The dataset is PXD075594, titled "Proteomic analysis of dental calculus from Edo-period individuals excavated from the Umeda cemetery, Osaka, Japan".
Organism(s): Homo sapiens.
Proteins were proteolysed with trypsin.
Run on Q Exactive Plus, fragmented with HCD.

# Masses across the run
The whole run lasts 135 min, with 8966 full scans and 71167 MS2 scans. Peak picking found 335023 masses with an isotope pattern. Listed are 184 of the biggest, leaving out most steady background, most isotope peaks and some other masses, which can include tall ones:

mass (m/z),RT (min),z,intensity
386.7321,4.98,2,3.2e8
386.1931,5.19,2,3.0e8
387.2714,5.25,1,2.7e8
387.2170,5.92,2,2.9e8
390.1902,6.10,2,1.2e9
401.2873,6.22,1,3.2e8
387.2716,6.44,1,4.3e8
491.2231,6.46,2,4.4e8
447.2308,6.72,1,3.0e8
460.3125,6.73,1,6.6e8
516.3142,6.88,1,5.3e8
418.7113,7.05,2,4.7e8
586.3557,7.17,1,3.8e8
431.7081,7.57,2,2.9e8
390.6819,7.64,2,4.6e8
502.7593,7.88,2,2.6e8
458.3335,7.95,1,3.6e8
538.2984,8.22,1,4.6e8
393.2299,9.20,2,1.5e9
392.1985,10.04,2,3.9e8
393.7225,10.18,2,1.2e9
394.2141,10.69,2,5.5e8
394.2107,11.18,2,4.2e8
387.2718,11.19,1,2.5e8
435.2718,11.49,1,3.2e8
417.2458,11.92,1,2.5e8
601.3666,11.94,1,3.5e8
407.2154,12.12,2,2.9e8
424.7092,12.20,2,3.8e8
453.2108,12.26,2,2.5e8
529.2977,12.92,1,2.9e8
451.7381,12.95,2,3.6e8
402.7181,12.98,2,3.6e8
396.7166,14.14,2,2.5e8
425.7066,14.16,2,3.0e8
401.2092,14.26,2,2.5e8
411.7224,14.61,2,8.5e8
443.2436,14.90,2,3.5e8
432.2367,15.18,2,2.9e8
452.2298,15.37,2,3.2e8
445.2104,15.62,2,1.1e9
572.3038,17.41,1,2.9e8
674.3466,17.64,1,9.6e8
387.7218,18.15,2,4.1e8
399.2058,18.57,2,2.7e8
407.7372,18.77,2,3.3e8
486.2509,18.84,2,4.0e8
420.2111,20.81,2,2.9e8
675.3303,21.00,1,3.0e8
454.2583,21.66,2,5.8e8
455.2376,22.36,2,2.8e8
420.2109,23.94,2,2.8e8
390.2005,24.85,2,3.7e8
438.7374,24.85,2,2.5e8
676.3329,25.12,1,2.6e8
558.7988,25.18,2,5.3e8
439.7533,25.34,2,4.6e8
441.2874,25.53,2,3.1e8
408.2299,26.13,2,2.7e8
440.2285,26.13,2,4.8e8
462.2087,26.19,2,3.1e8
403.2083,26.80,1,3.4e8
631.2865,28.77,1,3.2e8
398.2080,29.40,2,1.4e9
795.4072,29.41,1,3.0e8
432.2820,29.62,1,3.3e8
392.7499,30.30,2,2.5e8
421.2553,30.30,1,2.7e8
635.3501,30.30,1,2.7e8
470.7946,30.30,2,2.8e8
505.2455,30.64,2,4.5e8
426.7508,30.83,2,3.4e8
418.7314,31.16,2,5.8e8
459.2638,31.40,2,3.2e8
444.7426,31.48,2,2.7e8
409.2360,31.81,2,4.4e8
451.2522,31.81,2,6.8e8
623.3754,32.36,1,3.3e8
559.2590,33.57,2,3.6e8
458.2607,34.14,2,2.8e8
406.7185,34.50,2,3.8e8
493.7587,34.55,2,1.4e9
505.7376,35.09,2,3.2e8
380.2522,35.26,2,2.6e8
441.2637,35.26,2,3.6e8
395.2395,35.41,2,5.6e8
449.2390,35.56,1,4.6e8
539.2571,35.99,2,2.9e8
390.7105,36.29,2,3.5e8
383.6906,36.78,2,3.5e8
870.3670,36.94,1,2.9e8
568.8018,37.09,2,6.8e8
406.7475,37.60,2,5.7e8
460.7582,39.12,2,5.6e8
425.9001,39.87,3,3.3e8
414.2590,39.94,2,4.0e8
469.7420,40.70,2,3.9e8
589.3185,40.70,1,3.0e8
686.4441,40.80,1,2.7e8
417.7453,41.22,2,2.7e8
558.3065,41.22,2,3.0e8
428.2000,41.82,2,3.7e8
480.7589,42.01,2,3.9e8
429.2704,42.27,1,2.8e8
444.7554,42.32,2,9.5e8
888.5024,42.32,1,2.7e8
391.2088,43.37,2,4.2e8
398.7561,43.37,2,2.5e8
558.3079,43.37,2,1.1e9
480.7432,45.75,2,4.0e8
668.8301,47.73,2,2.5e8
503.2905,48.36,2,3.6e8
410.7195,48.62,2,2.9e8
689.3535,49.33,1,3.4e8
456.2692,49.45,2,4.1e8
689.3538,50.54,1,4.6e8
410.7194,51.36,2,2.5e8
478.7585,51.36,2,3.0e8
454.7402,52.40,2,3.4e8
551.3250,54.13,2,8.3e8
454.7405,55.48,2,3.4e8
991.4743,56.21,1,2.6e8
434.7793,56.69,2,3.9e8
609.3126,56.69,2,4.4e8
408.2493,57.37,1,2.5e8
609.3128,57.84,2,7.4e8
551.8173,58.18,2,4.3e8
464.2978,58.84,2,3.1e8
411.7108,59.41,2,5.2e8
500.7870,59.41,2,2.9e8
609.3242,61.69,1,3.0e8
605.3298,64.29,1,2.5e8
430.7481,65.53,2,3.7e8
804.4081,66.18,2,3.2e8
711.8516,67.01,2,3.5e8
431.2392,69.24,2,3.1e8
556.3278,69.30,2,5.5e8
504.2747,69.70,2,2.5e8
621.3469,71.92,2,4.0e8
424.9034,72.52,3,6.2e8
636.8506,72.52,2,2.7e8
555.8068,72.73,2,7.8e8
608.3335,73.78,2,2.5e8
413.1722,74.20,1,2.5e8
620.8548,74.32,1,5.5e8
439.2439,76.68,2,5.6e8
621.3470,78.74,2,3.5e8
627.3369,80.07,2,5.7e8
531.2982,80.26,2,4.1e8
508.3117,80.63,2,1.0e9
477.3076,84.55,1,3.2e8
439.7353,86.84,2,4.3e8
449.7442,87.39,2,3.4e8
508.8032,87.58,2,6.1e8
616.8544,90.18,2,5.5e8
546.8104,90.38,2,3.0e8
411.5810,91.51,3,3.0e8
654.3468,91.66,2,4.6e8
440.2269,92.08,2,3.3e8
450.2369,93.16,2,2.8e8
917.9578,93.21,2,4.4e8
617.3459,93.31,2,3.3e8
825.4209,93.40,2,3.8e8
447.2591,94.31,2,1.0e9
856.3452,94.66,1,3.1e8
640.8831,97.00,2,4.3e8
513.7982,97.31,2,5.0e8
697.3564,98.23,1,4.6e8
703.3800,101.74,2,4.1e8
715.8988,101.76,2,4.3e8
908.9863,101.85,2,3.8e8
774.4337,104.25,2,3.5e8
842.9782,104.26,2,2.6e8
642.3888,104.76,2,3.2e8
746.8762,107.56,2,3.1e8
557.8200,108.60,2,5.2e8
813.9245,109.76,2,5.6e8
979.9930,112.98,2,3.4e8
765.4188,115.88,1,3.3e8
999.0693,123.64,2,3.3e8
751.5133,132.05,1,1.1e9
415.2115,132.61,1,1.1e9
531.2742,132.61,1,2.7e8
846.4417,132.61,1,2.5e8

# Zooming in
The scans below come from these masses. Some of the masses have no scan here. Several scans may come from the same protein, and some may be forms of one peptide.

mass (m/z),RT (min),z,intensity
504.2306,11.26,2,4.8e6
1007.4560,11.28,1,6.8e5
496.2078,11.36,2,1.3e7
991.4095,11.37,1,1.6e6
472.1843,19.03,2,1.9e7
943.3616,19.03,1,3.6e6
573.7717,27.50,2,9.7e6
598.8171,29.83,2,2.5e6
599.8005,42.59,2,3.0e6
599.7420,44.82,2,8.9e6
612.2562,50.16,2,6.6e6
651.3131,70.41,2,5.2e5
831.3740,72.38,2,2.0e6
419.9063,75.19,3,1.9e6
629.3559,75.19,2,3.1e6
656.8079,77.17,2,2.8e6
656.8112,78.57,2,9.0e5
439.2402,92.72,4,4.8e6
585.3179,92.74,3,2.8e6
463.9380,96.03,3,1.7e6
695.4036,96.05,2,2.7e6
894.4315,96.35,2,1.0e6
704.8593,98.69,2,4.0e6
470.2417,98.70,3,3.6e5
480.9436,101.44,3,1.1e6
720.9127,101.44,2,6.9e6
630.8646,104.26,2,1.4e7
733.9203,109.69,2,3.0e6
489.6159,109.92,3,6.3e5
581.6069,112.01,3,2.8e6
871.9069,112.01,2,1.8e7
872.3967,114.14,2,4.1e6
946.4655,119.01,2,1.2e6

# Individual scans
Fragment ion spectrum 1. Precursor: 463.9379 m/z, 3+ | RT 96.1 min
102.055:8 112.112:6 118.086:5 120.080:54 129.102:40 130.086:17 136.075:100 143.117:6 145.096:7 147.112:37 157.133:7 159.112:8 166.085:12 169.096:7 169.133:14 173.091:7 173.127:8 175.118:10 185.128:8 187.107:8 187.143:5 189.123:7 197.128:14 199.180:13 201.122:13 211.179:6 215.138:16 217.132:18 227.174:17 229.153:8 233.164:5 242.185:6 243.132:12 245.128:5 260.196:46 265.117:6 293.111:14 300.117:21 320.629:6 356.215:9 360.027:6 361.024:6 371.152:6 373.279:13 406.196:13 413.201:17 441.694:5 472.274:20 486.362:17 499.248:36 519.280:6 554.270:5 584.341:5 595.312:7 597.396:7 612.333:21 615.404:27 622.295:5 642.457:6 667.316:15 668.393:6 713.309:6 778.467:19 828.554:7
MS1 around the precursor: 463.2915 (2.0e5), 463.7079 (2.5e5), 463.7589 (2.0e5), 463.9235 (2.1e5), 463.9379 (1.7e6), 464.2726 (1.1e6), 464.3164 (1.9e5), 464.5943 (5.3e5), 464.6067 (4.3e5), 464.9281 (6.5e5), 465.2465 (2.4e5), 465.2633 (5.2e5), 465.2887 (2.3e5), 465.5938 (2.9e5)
Annotation:
y1: 147.112
y2: 260.196
y3: 373.279
y3^2+: 187.143
y4: 486.362
y5: 615.404
y6: 778.467
b5: 499.248
b6: 612.333
y1-H2O: 129.102
y1-NH3: 130.086
y2-H2O: 242.185
a6: 584.341
PSD internal: 300.117
Q[Deamidated]II internal: 356.215
APSD internal: 371.152
LYQ[Deamidated] internal: 406.196
PSDL internal: 413.201
LYQ[Deamidated]I internal: 519.280
imm(Y): 136.075
Best match: KAPSDLYQ[Deamidated]IILK (prob. 0.99)

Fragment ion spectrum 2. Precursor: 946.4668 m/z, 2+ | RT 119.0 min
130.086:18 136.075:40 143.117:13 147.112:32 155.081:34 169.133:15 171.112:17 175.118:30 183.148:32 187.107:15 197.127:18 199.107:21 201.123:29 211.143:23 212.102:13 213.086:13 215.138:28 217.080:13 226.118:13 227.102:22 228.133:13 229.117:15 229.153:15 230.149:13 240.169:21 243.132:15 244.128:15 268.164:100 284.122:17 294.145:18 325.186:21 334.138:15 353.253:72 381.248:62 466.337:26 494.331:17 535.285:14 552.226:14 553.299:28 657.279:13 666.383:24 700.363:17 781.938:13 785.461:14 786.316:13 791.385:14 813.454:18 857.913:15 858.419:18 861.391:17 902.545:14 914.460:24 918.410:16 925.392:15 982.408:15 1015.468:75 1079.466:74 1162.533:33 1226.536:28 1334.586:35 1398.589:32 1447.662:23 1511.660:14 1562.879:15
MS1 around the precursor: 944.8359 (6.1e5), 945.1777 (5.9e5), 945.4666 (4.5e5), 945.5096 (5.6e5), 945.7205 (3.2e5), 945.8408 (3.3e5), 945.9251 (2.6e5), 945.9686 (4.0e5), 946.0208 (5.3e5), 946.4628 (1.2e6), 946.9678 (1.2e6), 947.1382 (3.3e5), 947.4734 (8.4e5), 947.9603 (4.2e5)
Annotation:
y1: 147.112
y2: 294.145
y4: 552.226
y7: 925.392
y8: 982.408
y9: 1079.466
y10: 1226.536
y12: 1398.589
y13: 1511.660
b2: 211.143
b3: 268.164
b4: 381.248
b5: 494.331
b7: 666.383
b8: 813.454
y1-NH3: 130.086
y2-CH4SO: 230.149
y7-CH4SO: 861.391
y9-CH4SO: 1015.468
y10-CH4SO: 1162.533
y12-CH4SO: 1334.586
y13-CH4SO: 1447.662
a2: 183.148
a3: 240.169
a4: 353.253
a5: 466.337
parent-CH4SO^2+: 914.460
PGLLGN[Deamidated] internal: 553.299
Best match: LPGLLGN[Deamidated]FPGPFEEEM[Oxidation]K (prob. 0.90)

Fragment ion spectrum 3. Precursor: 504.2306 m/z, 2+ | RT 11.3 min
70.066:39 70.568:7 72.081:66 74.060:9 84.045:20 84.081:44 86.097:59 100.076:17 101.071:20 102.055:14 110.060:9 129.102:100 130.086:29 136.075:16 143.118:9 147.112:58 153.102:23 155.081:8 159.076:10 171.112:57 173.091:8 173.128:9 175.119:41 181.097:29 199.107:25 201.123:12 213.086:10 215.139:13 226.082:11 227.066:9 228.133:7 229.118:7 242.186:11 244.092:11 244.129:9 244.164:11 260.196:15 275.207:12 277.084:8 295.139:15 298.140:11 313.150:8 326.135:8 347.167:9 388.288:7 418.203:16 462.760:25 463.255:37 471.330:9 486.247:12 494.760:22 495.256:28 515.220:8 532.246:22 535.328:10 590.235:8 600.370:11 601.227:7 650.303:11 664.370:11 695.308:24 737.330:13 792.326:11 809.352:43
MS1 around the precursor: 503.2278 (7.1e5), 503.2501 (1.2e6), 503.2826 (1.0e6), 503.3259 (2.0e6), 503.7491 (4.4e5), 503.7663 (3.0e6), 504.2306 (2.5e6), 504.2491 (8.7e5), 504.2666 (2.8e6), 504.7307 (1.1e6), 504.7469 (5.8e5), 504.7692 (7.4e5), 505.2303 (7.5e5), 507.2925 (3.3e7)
Annotation:
y1: 175.119
y3: 347.167
y4: 418.203
y5: 532.246
y6: 695.308
y7: 809.352
b2: 199.107
b3: 313.150
y5-NH3: 515.220
y7-NH3: 792.326
b2-H2O: 181.097
b3-H2O: 295.139
a1: 70.066
a2: 171.112
AGD internal: 244.092
imm(T): 74.060
imm(Y): 136.075
Best match: [Delta:H(2)C(2)]-ATNYNAGDR (prob. 0.85) or other (prob. 0.15)

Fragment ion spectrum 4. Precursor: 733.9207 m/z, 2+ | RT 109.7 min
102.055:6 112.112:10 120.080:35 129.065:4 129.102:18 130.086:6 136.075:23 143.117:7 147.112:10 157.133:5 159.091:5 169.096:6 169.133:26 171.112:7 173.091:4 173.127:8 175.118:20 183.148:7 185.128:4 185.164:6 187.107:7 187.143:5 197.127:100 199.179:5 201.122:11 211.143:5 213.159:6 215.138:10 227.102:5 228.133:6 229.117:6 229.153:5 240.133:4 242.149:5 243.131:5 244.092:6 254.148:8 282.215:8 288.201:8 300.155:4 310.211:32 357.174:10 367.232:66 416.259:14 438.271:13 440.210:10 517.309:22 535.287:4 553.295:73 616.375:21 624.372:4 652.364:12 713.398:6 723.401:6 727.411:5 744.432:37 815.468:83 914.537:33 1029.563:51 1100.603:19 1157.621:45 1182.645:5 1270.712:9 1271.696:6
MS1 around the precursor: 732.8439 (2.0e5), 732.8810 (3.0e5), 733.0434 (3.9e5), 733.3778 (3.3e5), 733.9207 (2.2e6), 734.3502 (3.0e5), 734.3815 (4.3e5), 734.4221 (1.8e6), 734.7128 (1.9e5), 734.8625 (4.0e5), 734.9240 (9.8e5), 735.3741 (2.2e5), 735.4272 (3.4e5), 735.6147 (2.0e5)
Annotation:
y1: 175.118
y2: 288.201
y4: 416.259
y5: 517.309
y6: 616.375
y7: 744.432
y8: 815.468
y9: 914.537
y10: 1029.563
y11: 1100.603
y12: 1157.621
y13: 1270.712
b2: 197.127
b3: 310.211
b4: 367.232
b5: 438.271
b6: 553.295
b7: 652.364
b8: 723.401
y7-NH3: 727.411
b6-H2O: 535.287
a1: 112.112
a2: 169.133
a3: 282.215
a7: 624.372
GA internal: 129.065
GL-CO internal: 143.117
AL-CO internal: 157.133
GL internal: 171.112
VT-CO internal: 173.127
AL internal: 185.128
VT internal: 201.122
QV internal: 228.133
LGA internal: 242.149
GAD internal: 244.092
LGAD internal: 357.174
Best match: [Delta:H(2)C(2)]-LGLGADVAQVTGALR (prob. 0.90)

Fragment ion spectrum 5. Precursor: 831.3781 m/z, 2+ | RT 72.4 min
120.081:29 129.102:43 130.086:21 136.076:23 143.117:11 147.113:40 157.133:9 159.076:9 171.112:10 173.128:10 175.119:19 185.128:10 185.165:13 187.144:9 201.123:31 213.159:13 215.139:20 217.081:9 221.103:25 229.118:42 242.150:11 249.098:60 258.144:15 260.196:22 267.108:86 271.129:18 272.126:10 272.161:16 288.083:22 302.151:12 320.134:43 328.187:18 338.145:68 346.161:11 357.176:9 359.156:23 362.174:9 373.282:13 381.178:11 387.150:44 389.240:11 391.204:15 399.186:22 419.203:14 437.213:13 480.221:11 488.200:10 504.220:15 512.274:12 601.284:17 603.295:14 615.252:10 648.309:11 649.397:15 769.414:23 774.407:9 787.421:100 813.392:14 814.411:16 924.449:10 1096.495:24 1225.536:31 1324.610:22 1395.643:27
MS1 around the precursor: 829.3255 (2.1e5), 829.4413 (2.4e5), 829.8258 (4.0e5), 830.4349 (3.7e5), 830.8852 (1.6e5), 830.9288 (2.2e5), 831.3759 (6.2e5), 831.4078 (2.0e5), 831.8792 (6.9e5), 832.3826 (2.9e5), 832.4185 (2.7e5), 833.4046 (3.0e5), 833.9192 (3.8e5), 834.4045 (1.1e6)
Annotation:
y1: 147.113
y2: 260.196
y3: 373.282
y5: 649.397
y7: 924.449
y9: 1096.495
y10: 1225.536
y11: 1324.610
y12: 1395.643
b2: 267.108
b3: 338.145
b4: 437.213
y1-H2O: 129.102
y1-NH3: 130.086
b2-H2O: 249.098
b3-H2O: 320.134
b4-H2O: 419.203
AVEG internal: 357.176
imm(F): 120.081
Best match: EHAVEGDC[Carbamidomethyl]DFQ[Deamidated]LLK (prob. 0.98)

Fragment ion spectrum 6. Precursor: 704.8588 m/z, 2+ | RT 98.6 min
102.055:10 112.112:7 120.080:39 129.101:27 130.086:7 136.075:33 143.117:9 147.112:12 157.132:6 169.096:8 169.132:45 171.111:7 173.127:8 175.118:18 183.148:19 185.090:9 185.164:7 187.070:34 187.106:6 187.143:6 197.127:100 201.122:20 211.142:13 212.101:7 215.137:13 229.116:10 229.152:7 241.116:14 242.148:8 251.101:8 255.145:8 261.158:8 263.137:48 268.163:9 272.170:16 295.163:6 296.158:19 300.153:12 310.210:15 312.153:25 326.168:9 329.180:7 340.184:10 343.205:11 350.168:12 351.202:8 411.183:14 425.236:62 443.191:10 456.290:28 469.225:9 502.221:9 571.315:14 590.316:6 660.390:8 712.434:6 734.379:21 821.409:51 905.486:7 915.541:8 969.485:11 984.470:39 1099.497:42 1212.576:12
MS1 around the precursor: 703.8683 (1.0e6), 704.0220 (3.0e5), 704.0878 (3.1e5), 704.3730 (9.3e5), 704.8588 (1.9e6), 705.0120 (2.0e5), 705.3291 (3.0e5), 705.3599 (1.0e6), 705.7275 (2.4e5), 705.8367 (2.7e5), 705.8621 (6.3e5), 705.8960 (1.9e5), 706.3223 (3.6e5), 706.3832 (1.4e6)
Annotation:
y1: 175.118
y2: 272.170
y3: 343.205
y4: 456.290
y5: 571.315
y6: 734.379
y7: 821.409
y8: 984.470
y9: 1099.497
y10: 1212.576
b2: 197.127
b3: 310.210
b4: 425.236
y2-NH3: 255.145
a1: 112.112
a2: 169.132
GL-CO internal: 143.117
AP internal: 169.096
GL internal: 171.111
LD-CO internal: 201.122
LD internal: 229.116
YS internal: 251.101
DLA internal: 300.153
imm(Y): 136.075
Best match: [Delta:H(2)C(2)]-LGLDYSYDLAPR (prob. 0.90)

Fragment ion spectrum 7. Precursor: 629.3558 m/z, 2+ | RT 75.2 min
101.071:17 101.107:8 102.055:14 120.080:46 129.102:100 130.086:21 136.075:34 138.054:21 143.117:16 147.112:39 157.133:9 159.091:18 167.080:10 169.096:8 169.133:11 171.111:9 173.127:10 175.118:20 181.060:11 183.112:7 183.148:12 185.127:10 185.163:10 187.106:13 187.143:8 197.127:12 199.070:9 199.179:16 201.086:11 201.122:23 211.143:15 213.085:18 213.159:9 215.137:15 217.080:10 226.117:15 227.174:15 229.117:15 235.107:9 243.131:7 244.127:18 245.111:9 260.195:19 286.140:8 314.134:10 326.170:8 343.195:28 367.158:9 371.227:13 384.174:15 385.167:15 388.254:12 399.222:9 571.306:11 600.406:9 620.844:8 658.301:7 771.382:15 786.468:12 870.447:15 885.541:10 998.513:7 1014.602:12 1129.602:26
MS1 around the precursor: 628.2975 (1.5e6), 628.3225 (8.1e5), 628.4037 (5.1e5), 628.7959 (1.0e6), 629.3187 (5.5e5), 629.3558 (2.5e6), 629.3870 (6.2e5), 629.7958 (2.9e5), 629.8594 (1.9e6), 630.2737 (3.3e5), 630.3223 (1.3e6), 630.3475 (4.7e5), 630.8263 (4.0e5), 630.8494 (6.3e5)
Annotation:
y1: 147.112
y2: 260.195
y4: 388.254
y6: 600.406
y11: 1129.602
b6: 658.301
b7: 771.382
b8: 870.447
b10: 998.513
y1-H2O: 129.102
y1-NH3: 130.086
y4-NH3: 371.227
b2-NH3: 169.096
a1: 101.107
parent-NH3^2+: 620.844
GLD internal: 286.140
Best match: KGLDQ[Deamidated]N[Deamidated]IVGAIK (prob. 0.90)

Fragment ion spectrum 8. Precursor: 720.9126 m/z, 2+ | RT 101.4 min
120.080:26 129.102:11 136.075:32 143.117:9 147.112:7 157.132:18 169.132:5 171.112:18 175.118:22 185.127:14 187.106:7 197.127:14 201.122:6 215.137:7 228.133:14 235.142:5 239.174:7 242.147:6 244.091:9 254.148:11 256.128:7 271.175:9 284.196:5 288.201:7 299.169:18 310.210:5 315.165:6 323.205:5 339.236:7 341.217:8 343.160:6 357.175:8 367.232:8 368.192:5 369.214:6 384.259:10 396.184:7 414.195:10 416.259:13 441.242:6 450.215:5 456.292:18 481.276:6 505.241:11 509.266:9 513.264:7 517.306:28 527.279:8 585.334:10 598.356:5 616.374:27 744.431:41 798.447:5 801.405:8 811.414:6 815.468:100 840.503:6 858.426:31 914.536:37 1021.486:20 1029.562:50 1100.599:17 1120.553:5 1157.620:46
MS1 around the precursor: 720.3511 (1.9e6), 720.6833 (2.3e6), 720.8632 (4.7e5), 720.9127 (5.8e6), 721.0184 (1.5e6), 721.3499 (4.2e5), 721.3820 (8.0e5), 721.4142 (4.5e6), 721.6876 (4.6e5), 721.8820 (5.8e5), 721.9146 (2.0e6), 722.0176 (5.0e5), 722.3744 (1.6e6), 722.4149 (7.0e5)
Relative to scan 4, this peptide measures about 26.02 Da lighter. Shared peaks include scan 4's y5, y6, y7, y8, y9, y10, y11 and y12. Moved by the same mass: scan 4's b2 to 171.112, b3 to 284.196, b4 to 341.217, b6 to 527.279.
Annotation:
y1: 175.118
y2: 288.201
y4: 416.259
y5: 517.306
y6: 616.374
y7: 744.431
y8: 815.468
y9: 914.536
y10: 1029.562
y11: 1100.599
y12: 1157.620
b2: 171.112
b3: 284.196
b4: 341.217
b6: 527.279
y2-NH3: 271.175
y8-NH3: 798.447
b4-H2O: 323.205
b6-H2O: 509.266
a2: 143.117
AL-CO internal: 157.132
AL internal: 185.127
VT internal: 201.122
QV internal: 228.133
LGA internal: 242.147
GAD internal: 244.091
VAQ internal: 299.169
GADV internal: 343.160
LGAD internal: 357.175
DVAQ internal: 414.195
Best match: LGLGADVAQVTGALR (prob. 0.99)

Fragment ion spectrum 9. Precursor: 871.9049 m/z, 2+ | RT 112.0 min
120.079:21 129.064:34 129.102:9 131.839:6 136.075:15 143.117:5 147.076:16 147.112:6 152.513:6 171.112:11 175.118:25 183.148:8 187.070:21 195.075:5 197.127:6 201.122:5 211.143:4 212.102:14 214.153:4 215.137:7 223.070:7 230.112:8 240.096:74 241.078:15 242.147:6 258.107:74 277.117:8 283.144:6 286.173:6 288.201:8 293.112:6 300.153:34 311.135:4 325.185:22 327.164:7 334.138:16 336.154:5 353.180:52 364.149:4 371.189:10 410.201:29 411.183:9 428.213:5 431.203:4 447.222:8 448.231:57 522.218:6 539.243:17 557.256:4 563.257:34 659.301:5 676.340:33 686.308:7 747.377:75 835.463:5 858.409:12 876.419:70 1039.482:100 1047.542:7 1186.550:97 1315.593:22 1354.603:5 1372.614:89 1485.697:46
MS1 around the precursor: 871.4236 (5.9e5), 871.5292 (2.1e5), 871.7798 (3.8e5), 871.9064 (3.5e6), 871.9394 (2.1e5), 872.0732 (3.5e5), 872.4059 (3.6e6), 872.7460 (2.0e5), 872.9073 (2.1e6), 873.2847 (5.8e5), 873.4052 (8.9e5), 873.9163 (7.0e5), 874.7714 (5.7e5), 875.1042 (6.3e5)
Annotation:
y1: 175.118
y2: 288.201
y3: 448.231
y4: 563.257
y5: 676.340
y6: 747.377
y7: 876.419
y8: 1039.482
y9: 1186.550
y10: 1315.593
y11: 1372.614
y12: 1485.697
b2: 258.107
b3: 371.189
b4: 428.213
b5: 557.256
y3-NH3: 431.203
y7-H2O: 858.409
y11-H2O: 1354.603
b2-H2O: 240.096
b2-NH3: 241.078
b3-H2O: 353.180
b4-H2O: 410.201
b4-NH3: 411.183
b5-H2O: 539.243
b6-H2O: 686.308
a2: 230.112
LG-CO internal: 143.117
LG internal: 171.112
GE internal: 187.070
QL-CO internal: 214.153
QL internal: 242.147
EF internal: 277.117
FY-CO internal: 283.144
YE internal: 293.112
LGE internal: 300.153
FY internal: 311.135
GEF internal: 334.138
YEA internal: 364.149
LGEF internal: 447.222
imm(F): 120.079
imm(Y): 136.075
Best match: EQLGEFYEALDC[Carbamidomethyl]LR (prob. 0.99)

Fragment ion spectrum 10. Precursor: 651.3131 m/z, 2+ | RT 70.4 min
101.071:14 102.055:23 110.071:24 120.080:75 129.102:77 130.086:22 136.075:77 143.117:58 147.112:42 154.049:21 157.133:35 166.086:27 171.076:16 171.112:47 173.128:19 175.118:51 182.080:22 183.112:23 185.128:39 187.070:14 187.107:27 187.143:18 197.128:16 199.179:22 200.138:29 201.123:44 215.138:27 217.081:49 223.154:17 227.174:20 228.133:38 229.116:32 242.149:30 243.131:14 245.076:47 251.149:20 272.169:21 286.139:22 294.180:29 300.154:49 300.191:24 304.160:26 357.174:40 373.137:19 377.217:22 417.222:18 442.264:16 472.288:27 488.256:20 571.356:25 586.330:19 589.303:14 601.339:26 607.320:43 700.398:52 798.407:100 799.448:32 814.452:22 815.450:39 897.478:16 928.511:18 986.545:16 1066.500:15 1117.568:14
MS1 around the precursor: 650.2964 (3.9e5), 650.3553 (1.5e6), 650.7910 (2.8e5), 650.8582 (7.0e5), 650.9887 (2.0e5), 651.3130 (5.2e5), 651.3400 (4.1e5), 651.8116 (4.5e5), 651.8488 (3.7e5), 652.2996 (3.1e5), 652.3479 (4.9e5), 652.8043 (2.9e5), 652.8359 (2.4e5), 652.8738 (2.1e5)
Annotation:
y1: 175.118
y2: 272.169
y4: 472.288
y5: 571.356
y6: 700.398
y8: 928.511
b2: 245.076
a2: 217.081
imm(E): 102.055
Best match: DEEEVEVSLPR (prob. 0.90)

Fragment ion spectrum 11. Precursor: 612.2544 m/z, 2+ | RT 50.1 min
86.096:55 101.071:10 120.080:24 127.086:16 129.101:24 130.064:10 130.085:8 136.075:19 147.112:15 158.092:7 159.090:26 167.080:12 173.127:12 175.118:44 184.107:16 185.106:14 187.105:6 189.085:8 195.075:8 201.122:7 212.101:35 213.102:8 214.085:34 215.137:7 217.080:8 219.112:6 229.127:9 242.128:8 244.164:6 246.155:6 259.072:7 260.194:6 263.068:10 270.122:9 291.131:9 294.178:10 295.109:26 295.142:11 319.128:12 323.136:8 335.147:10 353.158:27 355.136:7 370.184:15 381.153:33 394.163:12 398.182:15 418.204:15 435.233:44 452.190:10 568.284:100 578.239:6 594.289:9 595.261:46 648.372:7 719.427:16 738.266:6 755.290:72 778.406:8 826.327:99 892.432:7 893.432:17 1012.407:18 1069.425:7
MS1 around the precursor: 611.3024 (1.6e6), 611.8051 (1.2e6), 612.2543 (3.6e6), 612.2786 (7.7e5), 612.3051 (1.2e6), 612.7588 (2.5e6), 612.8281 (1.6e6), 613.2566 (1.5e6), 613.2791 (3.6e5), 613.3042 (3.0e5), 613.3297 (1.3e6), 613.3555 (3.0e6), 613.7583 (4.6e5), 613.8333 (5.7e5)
Annotation:
y1: 175.118
y3: 435.233
y4: 595.261
y5: 755.290
y6: 826.327
y7: 1012.407
y8: 1069.425
b2: 212.101
b3: 398.182
y1-NH3: 158.092
y3-NH3: 418.204
y4-NH3: 578.239
y5-NH3: 738.266
b2-NH3: 195.075
b3-NH3: 381.153
b4-NH3: 452.190
a1: 127.086
a2: 184.107
a3: 370.184
imm(Q): 101.071
imm(Y): 136.075
imm(W): 159.090
Best match: [Delta:H(2)C(2)]-QGWAC[Carbamidomethyl]C[Carbamidomethyl]PYR (prob. 0.90)

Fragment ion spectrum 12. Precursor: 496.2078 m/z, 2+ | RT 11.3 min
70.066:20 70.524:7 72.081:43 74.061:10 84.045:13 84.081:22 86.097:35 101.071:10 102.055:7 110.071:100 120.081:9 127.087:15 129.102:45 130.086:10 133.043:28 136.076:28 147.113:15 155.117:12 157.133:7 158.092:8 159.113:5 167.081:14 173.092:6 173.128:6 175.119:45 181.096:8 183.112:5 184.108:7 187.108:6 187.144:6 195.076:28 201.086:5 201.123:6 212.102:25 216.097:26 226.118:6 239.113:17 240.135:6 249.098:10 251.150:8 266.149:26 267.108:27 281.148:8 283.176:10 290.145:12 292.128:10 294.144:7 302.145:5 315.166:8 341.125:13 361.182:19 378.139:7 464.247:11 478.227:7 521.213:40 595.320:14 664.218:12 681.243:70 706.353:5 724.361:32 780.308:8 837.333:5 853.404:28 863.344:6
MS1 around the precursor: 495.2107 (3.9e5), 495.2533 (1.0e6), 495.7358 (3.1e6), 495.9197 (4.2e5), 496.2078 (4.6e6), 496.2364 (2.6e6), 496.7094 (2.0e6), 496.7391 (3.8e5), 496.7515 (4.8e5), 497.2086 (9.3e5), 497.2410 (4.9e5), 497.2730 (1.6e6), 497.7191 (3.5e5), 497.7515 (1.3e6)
Annotation:
y1: 175.119
y2: 290.145
y3: 361.182
y4: 521.213
y5: 681.243
y5^2+: 341.125
y6: 780.308
y7: 837.333
b2: 212.102
y1-NH3: 158.092
y5-NH3: 664.218
b2-NH3: 195.076
b3-NH3: 294.144
a1: 127.087
a2: 184.108
a3: 283.176
imm(V): 72.081
imm(Q-NH3): 84.045
imm(Q): 101.071
imm(C(cam)): 133.043
Best match: [Delta:H(2)C(2)]-QGVC[Carbamidomethyl]C[Carbamidomethyl]ADR (prob. 0.85) or other (prob. 0.15)

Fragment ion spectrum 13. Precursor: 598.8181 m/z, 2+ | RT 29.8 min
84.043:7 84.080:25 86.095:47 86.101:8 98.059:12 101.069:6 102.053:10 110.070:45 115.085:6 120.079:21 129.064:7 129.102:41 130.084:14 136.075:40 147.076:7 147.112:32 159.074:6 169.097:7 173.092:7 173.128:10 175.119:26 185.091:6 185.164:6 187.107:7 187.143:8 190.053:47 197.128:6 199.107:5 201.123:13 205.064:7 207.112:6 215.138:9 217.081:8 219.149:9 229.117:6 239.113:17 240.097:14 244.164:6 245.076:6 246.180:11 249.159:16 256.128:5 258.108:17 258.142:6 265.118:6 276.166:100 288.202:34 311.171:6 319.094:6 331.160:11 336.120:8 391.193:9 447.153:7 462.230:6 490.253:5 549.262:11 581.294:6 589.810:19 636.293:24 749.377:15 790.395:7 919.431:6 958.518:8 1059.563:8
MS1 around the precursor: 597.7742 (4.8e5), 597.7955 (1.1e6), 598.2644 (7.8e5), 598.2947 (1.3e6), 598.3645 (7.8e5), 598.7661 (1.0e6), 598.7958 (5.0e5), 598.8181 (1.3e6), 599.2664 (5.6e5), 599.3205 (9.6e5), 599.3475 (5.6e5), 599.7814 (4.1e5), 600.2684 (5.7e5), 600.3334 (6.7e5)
Annotation:
y1: 147.112
y2: 246.180
y4: 490.253
y8: 958.518
y9: 1059.563
b2: 239.113
y1-H2O: 129.102
y1-NH3: 130.084
parent-H2O^2+: 589.810
imm(E-H2O): 84.043
imm(K-NH3): 84.080
imm(L/I): 86.095
imm(Q): 101.069
imm(E): 102.053
imm(H): 110.070
Best match: HTLNQIDEVK (prob. 0.98)

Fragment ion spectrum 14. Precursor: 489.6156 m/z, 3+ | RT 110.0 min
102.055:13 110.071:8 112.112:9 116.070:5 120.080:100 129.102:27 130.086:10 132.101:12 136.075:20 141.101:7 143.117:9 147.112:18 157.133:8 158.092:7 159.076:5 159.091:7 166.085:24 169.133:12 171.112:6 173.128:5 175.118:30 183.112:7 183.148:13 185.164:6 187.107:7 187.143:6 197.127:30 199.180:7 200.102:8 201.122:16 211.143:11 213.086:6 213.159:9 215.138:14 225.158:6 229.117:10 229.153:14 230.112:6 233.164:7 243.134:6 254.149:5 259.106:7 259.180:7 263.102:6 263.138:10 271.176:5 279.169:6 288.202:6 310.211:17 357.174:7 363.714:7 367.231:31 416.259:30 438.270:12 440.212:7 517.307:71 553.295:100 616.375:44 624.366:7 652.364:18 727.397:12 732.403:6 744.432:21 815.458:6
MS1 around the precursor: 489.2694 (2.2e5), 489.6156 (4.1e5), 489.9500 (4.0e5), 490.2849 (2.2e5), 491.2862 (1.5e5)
The same neutral mass as scan 4, at another charge and at about the same time. The peaks in common include scan 4's b6, b7, y1, y2, y4, y5, y6 and y7.
Annotation:
y1: 175.118
y2: 288.202
y4: 416.259
y5: 517.307
y6: 616.375
y7: 744.432
b2: 197.127
b3: 310.211
b4: 367.231
b5: 438.270
b6: 553.295
b7: 652.364
y1-NH3: 158.092
y2-NH3: 271.176
y7-H2O^2+: 363.714
a1: 112.112
a2: 169.133
a7: 624.366
GL-CO internal: 143.117
TG internal: 159.076
GL internal: 171.112
VT-CO internal: 173.128
VT-H2O internal: 183.112
AQ internal: 200.102
VT internal: 201.122
TGA internal: 230.112
LGAD internal: 357.174
Best match: [Delta:H(2)C(2)]-LGLGADVAQVTGALR (prob. 0.90)

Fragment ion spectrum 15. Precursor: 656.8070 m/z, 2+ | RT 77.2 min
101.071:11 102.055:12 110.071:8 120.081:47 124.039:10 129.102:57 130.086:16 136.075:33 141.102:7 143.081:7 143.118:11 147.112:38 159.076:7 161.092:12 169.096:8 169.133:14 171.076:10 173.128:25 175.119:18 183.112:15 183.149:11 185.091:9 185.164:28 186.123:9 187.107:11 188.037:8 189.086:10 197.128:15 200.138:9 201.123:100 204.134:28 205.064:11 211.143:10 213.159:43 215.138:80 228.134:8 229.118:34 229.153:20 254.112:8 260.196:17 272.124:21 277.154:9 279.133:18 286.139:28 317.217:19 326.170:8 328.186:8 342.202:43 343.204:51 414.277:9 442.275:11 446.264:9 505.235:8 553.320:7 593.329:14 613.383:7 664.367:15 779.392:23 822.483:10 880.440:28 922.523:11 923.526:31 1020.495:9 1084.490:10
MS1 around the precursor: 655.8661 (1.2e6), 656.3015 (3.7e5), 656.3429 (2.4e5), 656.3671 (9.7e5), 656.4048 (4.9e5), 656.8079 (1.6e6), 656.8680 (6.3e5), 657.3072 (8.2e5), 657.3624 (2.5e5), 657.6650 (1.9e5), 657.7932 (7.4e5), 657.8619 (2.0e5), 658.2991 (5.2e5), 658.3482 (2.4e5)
Annotation:
y1: 147.112
y2: 204.134
y3: 317.217
y4: 446.264
y5: 593.329
y6: 664.367
y7: 779.392
y8: 880.440
y10: 1084.490
b2: 229.118
b3: 286.139
y1-H2O: 129.102
y1-NH3: 130.086
y2-H2O: 186.123
y2-NH3: 187.107
y9-H2O^2+: 505.235
y10-CH4SO: 1020.495
a2: 201.123
imm(E): 102.055
imm(F): 120.081
Best match: N[Deamidated]LGM[Oxidation]TDAFELGK (prob. 0.98)

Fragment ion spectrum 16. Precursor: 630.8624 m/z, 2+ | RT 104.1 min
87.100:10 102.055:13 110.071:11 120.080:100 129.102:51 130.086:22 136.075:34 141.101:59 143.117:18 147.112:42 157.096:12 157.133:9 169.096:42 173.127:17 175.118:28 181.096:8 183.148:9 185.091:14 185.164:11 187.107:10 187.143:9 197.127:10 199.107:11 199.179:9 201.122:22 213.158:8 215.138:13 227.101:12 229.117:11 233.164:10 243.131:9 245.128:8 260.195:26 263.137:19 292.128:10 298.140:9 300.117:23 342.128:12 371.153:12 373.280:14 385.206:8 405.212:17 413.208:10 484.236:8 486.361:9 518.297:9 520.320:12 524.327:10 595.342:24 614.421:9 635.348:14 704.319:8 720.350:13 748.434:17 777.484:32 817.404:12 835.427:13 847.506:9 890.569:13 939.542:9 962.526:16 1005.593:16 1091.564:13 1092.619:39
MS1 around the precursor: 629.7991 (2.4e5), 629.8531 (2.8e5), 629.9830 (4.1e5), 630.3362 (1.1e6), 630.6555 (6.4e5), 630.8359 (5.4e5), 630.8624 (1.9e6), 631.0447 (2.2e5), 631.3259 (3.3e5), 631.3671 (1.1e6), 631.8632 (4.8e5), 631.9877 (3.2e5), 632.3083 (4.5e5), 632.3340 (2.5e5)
Compared with scan 1, this peptide measures about 129.08 Da lighter. Shared peaks include scan 1's y1, y2, y3 and y4.
Annotation:
y1: 147.112
y2: 260.195
y3: 373.280
y4: 486.361
y5: 614.421
y6: 777.484
y7: 890.569
y8: 1005.593
y9: 1092.619
y10^2+: 595.342
b2: 169.096
b4: 371.153
b5: 484.236
y1-H2O: 129.102
y1-NH3: 130.086
a2: 141.101
PSD internal: 300.117
LYQ internal: 405.212
LYQI internal: 518.297
PSDLYQ internal: 704.319
imm(Y): 136.075
Best match: APSDLYQIILK (prob. 0.99)

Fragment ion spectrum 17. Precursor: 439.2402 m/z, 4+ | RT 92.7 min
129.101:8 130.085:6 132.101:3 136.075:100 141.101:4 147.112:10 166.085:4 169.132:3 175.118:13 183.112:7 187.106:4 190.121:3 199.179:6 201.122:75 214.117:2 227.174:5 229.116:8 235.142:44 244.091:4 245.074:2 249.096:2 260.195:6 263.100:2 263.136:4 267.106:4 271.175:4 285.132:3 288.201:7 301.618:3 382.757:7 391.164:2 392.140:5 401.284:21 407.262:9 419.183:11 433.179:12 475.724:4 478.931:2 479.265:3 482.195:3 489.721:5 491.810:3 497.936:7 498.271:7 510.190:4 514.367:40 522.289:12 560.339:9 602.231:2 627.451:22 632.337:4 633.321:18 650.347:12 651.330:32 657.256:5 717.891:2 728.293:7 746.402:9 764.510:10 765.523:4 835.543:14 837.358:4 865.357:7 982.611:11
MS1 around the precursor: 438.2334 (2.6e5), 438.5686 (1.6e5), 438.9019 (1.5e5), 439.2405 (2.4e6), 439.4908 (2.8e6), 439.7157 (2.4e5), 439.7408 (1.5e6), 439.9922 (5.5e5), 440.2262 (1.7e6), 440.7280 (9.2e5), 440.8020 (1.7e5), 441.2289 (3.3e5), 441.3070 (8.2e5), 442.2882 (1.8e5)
Annotation:
y1: 175.118
y2: 288.201
y3: 401.284
y4: 514.367
y5: 627.451
y6: 764.510
y6^2+: 382.757
y7: 835.543
y8: 982.611
y8^2+: 491.810
y9^2+: 560.339
y12^2+: 717.891
y12^3+: 478.931
y13^2+: 746.402
y13^3+: 497.936
b2: 263.136
y2-NH3: 271.175
a2: 235.142
LL-CO internal: 199.179
VGG internal: 214.117
LL internal: 227.174
GGQ[Deamidated] internal: 244.091
EH-H2O internal: 249.096
EH internal: 267.106
HF internal: 285.132
imm(Y): 136.075
y12^3+ 13C: 479.265
y13^3+ 13C: 498.271
Best match: YVGGQ[Deamidated]EHFAHLLILR (prob. 0.95)

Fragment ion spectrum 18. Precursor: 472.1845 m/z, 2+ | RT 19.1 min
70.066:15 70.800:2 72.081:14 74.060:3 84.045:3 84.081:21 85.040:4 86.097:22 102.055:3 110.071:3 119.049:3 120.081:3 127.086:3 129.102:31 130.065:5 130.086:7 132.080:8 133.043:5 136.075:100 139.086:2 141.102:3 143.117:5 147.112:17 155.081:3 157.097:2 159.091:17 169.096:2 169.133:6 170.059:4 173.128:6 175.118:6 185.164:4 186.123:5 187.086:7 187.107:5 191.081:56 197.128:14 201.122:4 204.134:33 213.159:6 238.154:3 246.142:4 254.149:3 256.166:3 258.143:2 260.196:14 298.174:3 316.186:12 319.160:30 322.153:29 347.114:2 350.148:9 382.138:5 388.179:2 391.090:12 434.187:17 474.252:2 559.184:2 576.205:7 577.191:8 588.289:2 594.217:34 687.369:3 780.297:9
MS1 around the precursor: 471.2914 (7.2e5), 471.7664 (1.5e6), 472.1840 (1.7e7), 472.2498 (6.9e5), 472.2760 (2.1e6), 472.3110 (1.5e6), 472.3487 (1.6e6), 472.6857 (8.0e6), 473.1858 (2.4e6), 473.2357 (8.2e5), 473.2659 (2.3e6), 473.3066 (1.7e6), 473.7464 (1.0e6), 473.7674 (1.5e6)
Annotation:
y1: 147.112
y2: 204.134
y3: 319.160
y4: 434.187
y5: 594.217
y6: 780.297
b2: 350.148
y1-H2O: 129.102
y1-NH3: 130.086
y2-H2O: 186.123
y2-NH3: 187.107
y5-H2O: 576.205
y5-NH3: 577.191
y6-NH3^2+: 382.138
a2: 322.153
WC[Carbamidomethyl] internal: 347.114
C[Carbamidomethyl]N[Deamidated]D internal: 391.090
imm(K-NH3): 84.081
imm(C(cam)): 133.043
imm(Y): 136.075
imm(W): 159.091
Best match: YWC[Carbamidomethyl]N[Deamidated]DGK (prob. 0.99)

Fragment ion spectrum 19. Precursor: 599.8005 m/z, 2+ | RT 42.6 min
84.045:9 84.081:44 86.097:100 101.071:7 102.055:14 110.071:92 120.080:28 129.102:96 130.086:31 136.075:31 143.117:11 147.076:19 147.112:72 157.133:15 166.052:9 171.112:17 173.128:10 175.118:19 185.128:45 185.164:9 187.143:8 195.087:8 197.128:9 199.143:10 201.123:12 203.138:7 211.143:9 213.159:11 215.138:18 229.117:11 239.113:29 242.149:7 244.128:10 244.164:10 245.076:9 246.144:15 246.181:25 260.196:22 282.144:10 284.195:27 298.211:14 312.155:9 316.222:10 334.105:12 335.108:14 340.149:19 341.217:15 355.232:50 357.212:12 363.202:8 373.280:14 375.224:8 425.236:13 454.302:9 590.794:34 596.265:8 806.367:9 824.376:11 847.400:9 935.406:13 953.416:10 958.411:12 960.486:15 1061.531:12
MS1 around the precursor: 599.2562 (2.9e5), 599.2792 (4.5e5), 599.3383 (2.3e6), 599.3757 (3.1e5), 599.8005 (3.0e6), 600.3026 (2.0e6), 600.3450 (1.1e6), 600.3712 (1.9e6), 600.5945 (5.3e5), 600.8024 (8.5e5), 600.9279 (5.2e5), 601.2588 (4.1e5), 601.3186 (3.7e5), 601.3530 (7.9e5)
Relative to scan 13, the neutral mass is about 1.96 Da heavier. The peaks in common include scan 13's b2, y1 and y2. Shifted by that mass: that scan's y8 to 960.486, y9 to 1061.531.
Annotation:
y1: 147.112
y2: 246.181
y3: 375.224
y7: 847.400
y8: 960.486
y9: 1061.531
b2: 239.113
b5: 596.265
b7: 824.376
b8: 953.416
y1-H2O: 129.102
y1-NH3: 130.086
y3-H2O: 357.212
b7-H2O: 806.367
b8-H2O: 935.406
parent-H2O^2+: 590.794
imm(E-H2O): 84.045
imm(K-NH3): 84.081
imm(L/I): 86.097
imm(E): 102.055
imm(H): 110.071
Best match: HTLN[Deamidated]Q[Deamidated]IDEVK (prob. 0.99)

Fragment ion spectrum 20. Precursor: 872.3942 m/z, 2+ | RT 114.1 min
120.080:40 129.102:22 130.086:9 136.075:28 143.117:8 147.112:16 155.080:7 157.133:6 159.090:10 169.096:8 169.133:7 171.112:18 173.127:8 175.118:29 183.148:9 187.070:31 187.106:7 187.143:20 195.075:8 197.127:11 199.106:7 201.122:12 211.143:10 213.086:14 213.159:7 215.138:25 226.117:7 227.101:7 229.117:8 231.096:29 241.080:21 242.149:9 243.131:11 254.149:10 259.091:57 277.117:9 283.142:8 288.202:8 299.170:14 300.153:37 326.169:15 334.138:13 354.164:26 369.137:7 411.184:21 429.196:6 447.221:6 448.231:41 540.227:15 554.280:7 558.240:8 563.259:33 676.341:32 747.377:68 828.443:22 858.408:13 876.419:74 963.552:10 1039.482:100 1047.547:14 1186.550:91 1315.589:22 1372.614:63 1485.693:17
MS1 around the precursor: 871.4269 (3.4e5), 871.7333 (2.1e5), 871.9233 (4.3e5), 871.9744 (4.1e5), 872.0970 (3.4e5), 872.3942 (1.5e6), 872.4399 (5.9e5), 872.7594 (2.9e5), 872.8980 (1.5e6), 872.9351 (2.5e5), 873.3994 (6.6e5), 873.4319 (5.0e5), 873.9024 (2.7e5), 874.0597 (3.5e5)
Relative to scan 9, the neutral mass is about 0.98 Da heavier. The peaks in common include that scan's y5, y6, y7, y8, y9, y10, y11 and y12. Moved by the same mass: scan 9's b2 to 259.091, b4 to 429.196, b5 to 558.240.
Annotation:
y1: 175.118
y2: 288.202
y3: 448.231
y4: 563.259
y5: 676.341
y6: 747.377
y7: 876.419
y8: 1039.482
y9: 1186.550
y10: 1315.589
y11: 1372.614
y12: 1485.693
b2: 259.091
b4: 429.196
b5: 558.240
y7-H2O: 858.408
b2-H2O: 241.080
b3-H2O: 354.164
b4-H2O: 411.184
b5-H2O: 540.227
a2: 231.096
LG-CO internal: 143.117
LG internal: 171.112
GE internal: 187.070
LD-CO internal: 201.122
Q[Deamidated]L-CO internal: 215.138
LD internal: 229.117
Q[Deamidated]L internal: 243.131
EF internal: 277.117
Q[Deamidated]LG internal: 300.153
GEF internal: 334.138
LGEF internal: 447.221
imm(F): 120.080
imm(Y): 136.075
Best match: EQ[Deamidated]LGEFYEALDC[Carbamidomethyl]LR (prob. 0.98)

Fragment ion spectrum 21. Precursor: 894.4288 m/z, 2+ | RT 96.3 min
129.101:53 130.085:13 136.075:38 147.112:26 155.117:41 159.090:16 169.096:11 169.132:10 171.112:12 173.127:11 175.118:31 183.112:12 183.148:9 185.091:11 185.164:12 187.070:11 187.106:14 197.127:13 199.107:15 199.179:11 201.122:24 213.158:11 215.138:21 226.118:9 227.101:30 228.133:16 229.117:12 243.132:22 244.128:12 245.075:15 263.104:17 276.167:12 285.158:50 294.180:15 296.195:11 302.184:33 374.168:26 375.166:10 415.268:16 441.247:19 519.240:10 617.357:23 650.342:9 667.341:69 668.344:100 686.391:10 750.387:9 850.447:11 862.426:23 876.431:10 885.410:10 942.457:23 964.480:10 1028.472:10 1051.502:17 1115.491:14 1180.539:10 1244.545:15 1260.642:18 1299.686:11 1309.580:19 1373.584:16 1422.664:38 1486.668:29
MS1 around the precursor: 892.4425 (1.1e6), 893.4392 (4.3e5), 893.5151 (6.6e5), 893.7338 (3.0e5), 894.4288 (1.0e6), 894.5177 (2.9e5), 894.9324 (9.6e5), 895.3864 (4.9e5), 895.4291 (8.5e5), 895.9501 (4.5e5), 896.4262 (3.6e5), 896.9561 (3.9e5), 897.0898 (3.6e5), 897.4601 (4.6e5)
Annotation:
y1: 175.118
y6: 750.387
y8: 1028.472
y9: 1115.491
y10: 1244.545
y11: 1373.584
y12: 1486.668
b2: 302.184
b3: 415.268
y9-CH4SO: 1051.502
y10-CH4SO: 1180.539
y11-CH4SO: 1309.580
y12-CH4SO: 1422.664
b2-NH3: 285.158
parent-CH4SO^2+: 862.426
parent-H2O^2+: 885.410
imm(Y): 136.075
Best match: [Delta:H(2)C(2)]-FKLEESYDM[Oxidation]ESVLR (prob. 0.80) or other (prob. 0.20)

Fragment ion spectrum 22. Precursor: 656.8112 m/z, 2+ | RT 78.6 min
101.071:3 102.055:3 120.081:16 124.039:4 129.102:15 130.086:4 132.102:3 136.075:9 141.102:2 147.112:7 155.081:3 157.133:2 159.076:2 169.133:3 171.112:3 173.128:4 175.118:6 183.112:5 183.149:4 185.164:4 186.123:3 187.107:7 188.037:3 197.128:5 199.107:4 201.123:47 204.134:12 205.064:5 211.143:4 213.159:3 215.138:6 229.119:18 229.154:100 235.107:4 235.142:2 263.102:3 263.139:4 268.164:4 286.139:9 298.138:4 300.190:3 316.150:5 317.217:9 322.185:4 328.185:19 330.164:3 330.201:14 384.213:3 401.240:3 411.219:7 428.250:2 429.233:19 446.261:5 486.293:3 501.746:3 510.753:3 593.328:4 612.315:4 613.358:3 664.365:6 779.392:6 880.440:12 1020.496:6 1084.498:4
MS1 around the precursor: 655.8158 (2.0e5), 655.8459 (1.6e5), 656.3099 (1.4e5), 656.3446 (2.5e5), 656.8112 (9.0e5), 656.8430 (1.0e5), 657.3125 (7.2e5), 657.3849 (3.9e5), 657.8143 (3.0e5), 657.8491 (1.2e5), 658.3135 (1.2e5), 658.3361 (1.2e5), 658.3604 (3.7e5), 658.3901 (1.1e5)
The same precursor as scan 15. The peaks in common include scan 15's y2, y3, y4, y5, y6, y7, y8 and y10.
Annotation:
y1: 147.112
y2: 204.134
y3: 317.217
y4: 446.261
y5: 593.328
y6: 664.365
y7: 779.392
y8: 880.440
y10: 1084.498
b2: 229.119
b3: 286.139
y1-H2O: 129.102
y1-NH3: 130.086
y2-H2O: 186.123
y2-NH3: 187.107
y3-NH3: 300.190
y4-H2O: 428.250
y4-NH3: 429.233
y10-CH4SO: 1020.496
a2: 201.123
imm(E): 102.055
imm(F): 120.081
Best match: N[Deamidated]LGM[Oxidation]TDAFELGK (prob. 0.98)

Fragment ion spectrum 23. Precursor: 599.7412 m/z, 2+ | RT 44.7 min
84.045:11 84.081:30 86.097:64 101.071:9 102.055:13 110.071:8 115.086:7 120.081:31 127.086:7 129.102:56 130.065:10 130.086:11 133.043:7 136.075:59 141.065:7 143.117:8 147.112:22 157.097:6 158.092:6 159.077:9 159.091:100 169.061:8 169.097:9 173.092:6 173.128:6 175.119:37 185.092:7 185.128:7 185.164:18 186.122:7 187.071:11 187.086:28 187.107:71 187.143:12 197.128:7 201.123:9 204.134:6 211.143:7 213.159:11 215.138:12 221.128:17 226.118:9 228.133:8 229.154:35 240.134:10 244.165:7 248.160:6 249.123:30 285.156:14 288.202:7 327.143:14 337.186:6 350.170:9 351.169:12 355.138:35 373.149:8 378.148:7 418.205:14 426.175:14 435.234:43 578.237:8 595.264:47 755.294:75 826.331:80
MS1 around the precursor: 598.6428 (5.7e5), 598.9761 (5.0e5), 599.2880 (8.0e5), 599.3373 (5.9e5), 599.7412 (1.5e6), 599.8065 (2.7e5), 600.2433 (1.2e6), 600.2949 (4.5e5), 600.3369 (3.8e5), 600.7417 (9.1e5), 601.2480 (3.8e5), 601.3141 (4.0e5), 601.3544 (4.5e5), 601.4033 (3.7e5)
Against scan 11, the neutral mass is about 25.03 Da lighter. Recurring here: that scan's y1, y3, y4, y5 and y6. Shifted by that mass: scan 11's b2 to 187.071, b3 to 373.149.
Annotation:
y1: 175.119
y3: 435.234
y4: 595.264
y5: 755.294
y5^2+: 378.148
y6: 826.331
b2: 187.071
b3: 373.149
y1-NH3: 158.092
y3-NH3: 418.205
y4-NH3: 578.237
b2-H2O: 169.061
b3-H2O: 355.138
b4-H2O: 426.175
a1: 102.055
a2: 159.077
imm(C(cam)): 133.043
imm(Y): 136.075
imm(W): 159.091
Best match: Q[Deamidated]GWAC[Carbamidomethyl]C[Carbamidomethyl]PYR (prob. 0.99)

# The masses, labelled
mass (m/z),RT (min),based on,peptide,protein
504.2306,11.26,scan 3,[Delta:H(2)C(2)]-ATNYNAGDR,LYZ
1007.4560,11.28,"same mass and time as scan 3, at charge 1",[Delta:H(2)C(2)]-ATNYNAGDR,LYZ
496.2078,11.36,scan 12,[Delta:H(2)C(2)]-QGVC[Carbamidomethyl]C[Carbamidomethyl]ADR,GRN
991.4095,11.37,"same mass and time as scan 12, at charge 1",[Delta:H(2)C(2)]-QGVC[Carbamidomethyl]C[Carbamidomethyl]ADR,GRN
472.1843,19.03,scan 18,YWC[Carbamidomethyl]N[Deamidated]DGK,LYZ
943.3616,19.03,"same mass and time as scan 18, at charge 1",YWC[Carbamidomethyl]N[Deamidated]DGK,LYZ
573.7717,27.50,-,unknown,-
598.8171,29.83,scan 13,HTLNQIDEVK,AHSG
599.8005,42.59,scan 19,HTLN[Deamidated]Q[Deamidated]IDEVK,AHSG
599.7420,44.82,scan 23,Q[Deamidated]GWAC[Carbamidomethyl]C[Carbamidomethyl]PYR,GRN
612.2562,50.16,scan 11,[Delta:H(2)C(2)]-QGWAC[Carbamidomethyl]C[Carbamidomethyl]PYR,GRN
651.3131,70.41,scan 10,DEEEVEVSLPR,SERPINB6
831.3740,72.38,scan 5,EHAVEGDC[Carbamidomethyl]DFQ[Deamidated]LLK,AHSG
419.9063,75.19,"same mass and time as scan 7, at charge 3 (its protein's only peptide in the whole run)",KGLDQ[Deamidated]N[Deamidated]IVGAIK,BEND7 (rests on one peptide)
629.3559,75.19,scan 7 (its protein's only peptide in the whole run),KGLDQ[Deamidated]N[Deamidated]IVGAIK,BEND7 (rests on one peptide)
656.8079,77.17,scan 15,N[Deamidated]LGM[Oxidation]TDAFELGK,SERPINB6
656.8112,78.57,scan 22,N[Deamidated]LGM[Oxidation]TDAFELGK,SERPINB6
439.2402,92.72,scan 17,YVGGQ[Deamidated]EHFAHLLILR,ORM1
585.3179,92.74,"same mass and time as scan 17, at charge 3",YVGGQ[Deamidated]EHFAHLLILR,ORM1
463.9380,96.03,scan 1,KAPSDLYQ[Deamidated]IILK,CAPN1
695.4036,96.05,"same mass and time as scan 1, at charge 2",KAPSDLYQ[Deamidated]IILK,CAPN1
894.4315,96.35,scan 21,[Delta:H(2)C(2)]-FKLEESYDM[Oxidation]ESVLR (uncertain),"SERPINB6, if the peptide is right"
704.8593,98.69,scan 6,[Delta:H(2)C(2)]-LGLDYSYDLAPR,PLBD1
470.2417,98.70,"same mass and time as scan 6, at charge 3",[Delta:H(2)C(2)]-LGLDYSYDLAPR,PLBD1
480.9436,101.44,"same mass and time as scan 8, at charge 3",LGLGADVAQVTGALR,MMP9
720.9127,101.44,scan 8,LGLGADVAQVTGALR,MMP9
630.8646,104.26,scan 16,APSDLYQIILK,CAPN1
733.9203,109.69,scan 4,[Delta:H(2)C(2)]-LGLGADVAQVTGALR,MMP9
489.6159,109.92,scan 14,[Delta:H(2)C(2)]-LGLGADVAQVTGALR,MMP9
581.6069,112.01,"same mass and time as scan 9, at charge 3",EQLGEFYEALDC[Carbamidomethyl]LR,ORM1
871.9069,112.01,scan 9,EQLGEFYEALDC[Carbamidomethyl]LR,ORM1
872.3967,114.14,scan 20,EQ[Deamidated]LGEFYEALDC[Carbamidomethyl]LR,ORM1
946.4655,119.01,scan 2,LPGLLGN[Deamidated]FPGPFEEEM[Oxidation]K,ASAH1

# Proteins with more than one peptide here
- Scans 1 and 16: 2 peptides of Calpain-1 catalytic subunit (CAPN1, P07384). These scans cover residues 229-240 of its 714 residues.
- Scans 3 and 18: 2 peptides of Lysozyme C (LYZ, P61626). These scans cover residues 60-68 and 81-87 of its 148 residues.
- Scans 5, 13 and 19: 2 peptides of Alpha-2-HS-glycoprotein (AHSG, P02765). These scans cover residues 58-67 and 107-120 of its 367 residues.
- Scans 9, 17 and 20: 2 peptides of Alpha-1-acid glycoprotein 1 (ORM1, P02763). These scans cover residues 109-123 and 154-167 of its 201 residues.
- Scans 10, 15 and 22: 2 peptides of Serpin B6 (SERPINB6, P35237). These scans cover residues 263-273 and 288-299 of its 376 residues. Scan 21 may belong here too.
- Scans 11, 12 and 23: 2 peptides of Progranulin (GRN, P28799). These scans cover residues 539-555 of its 593 residues.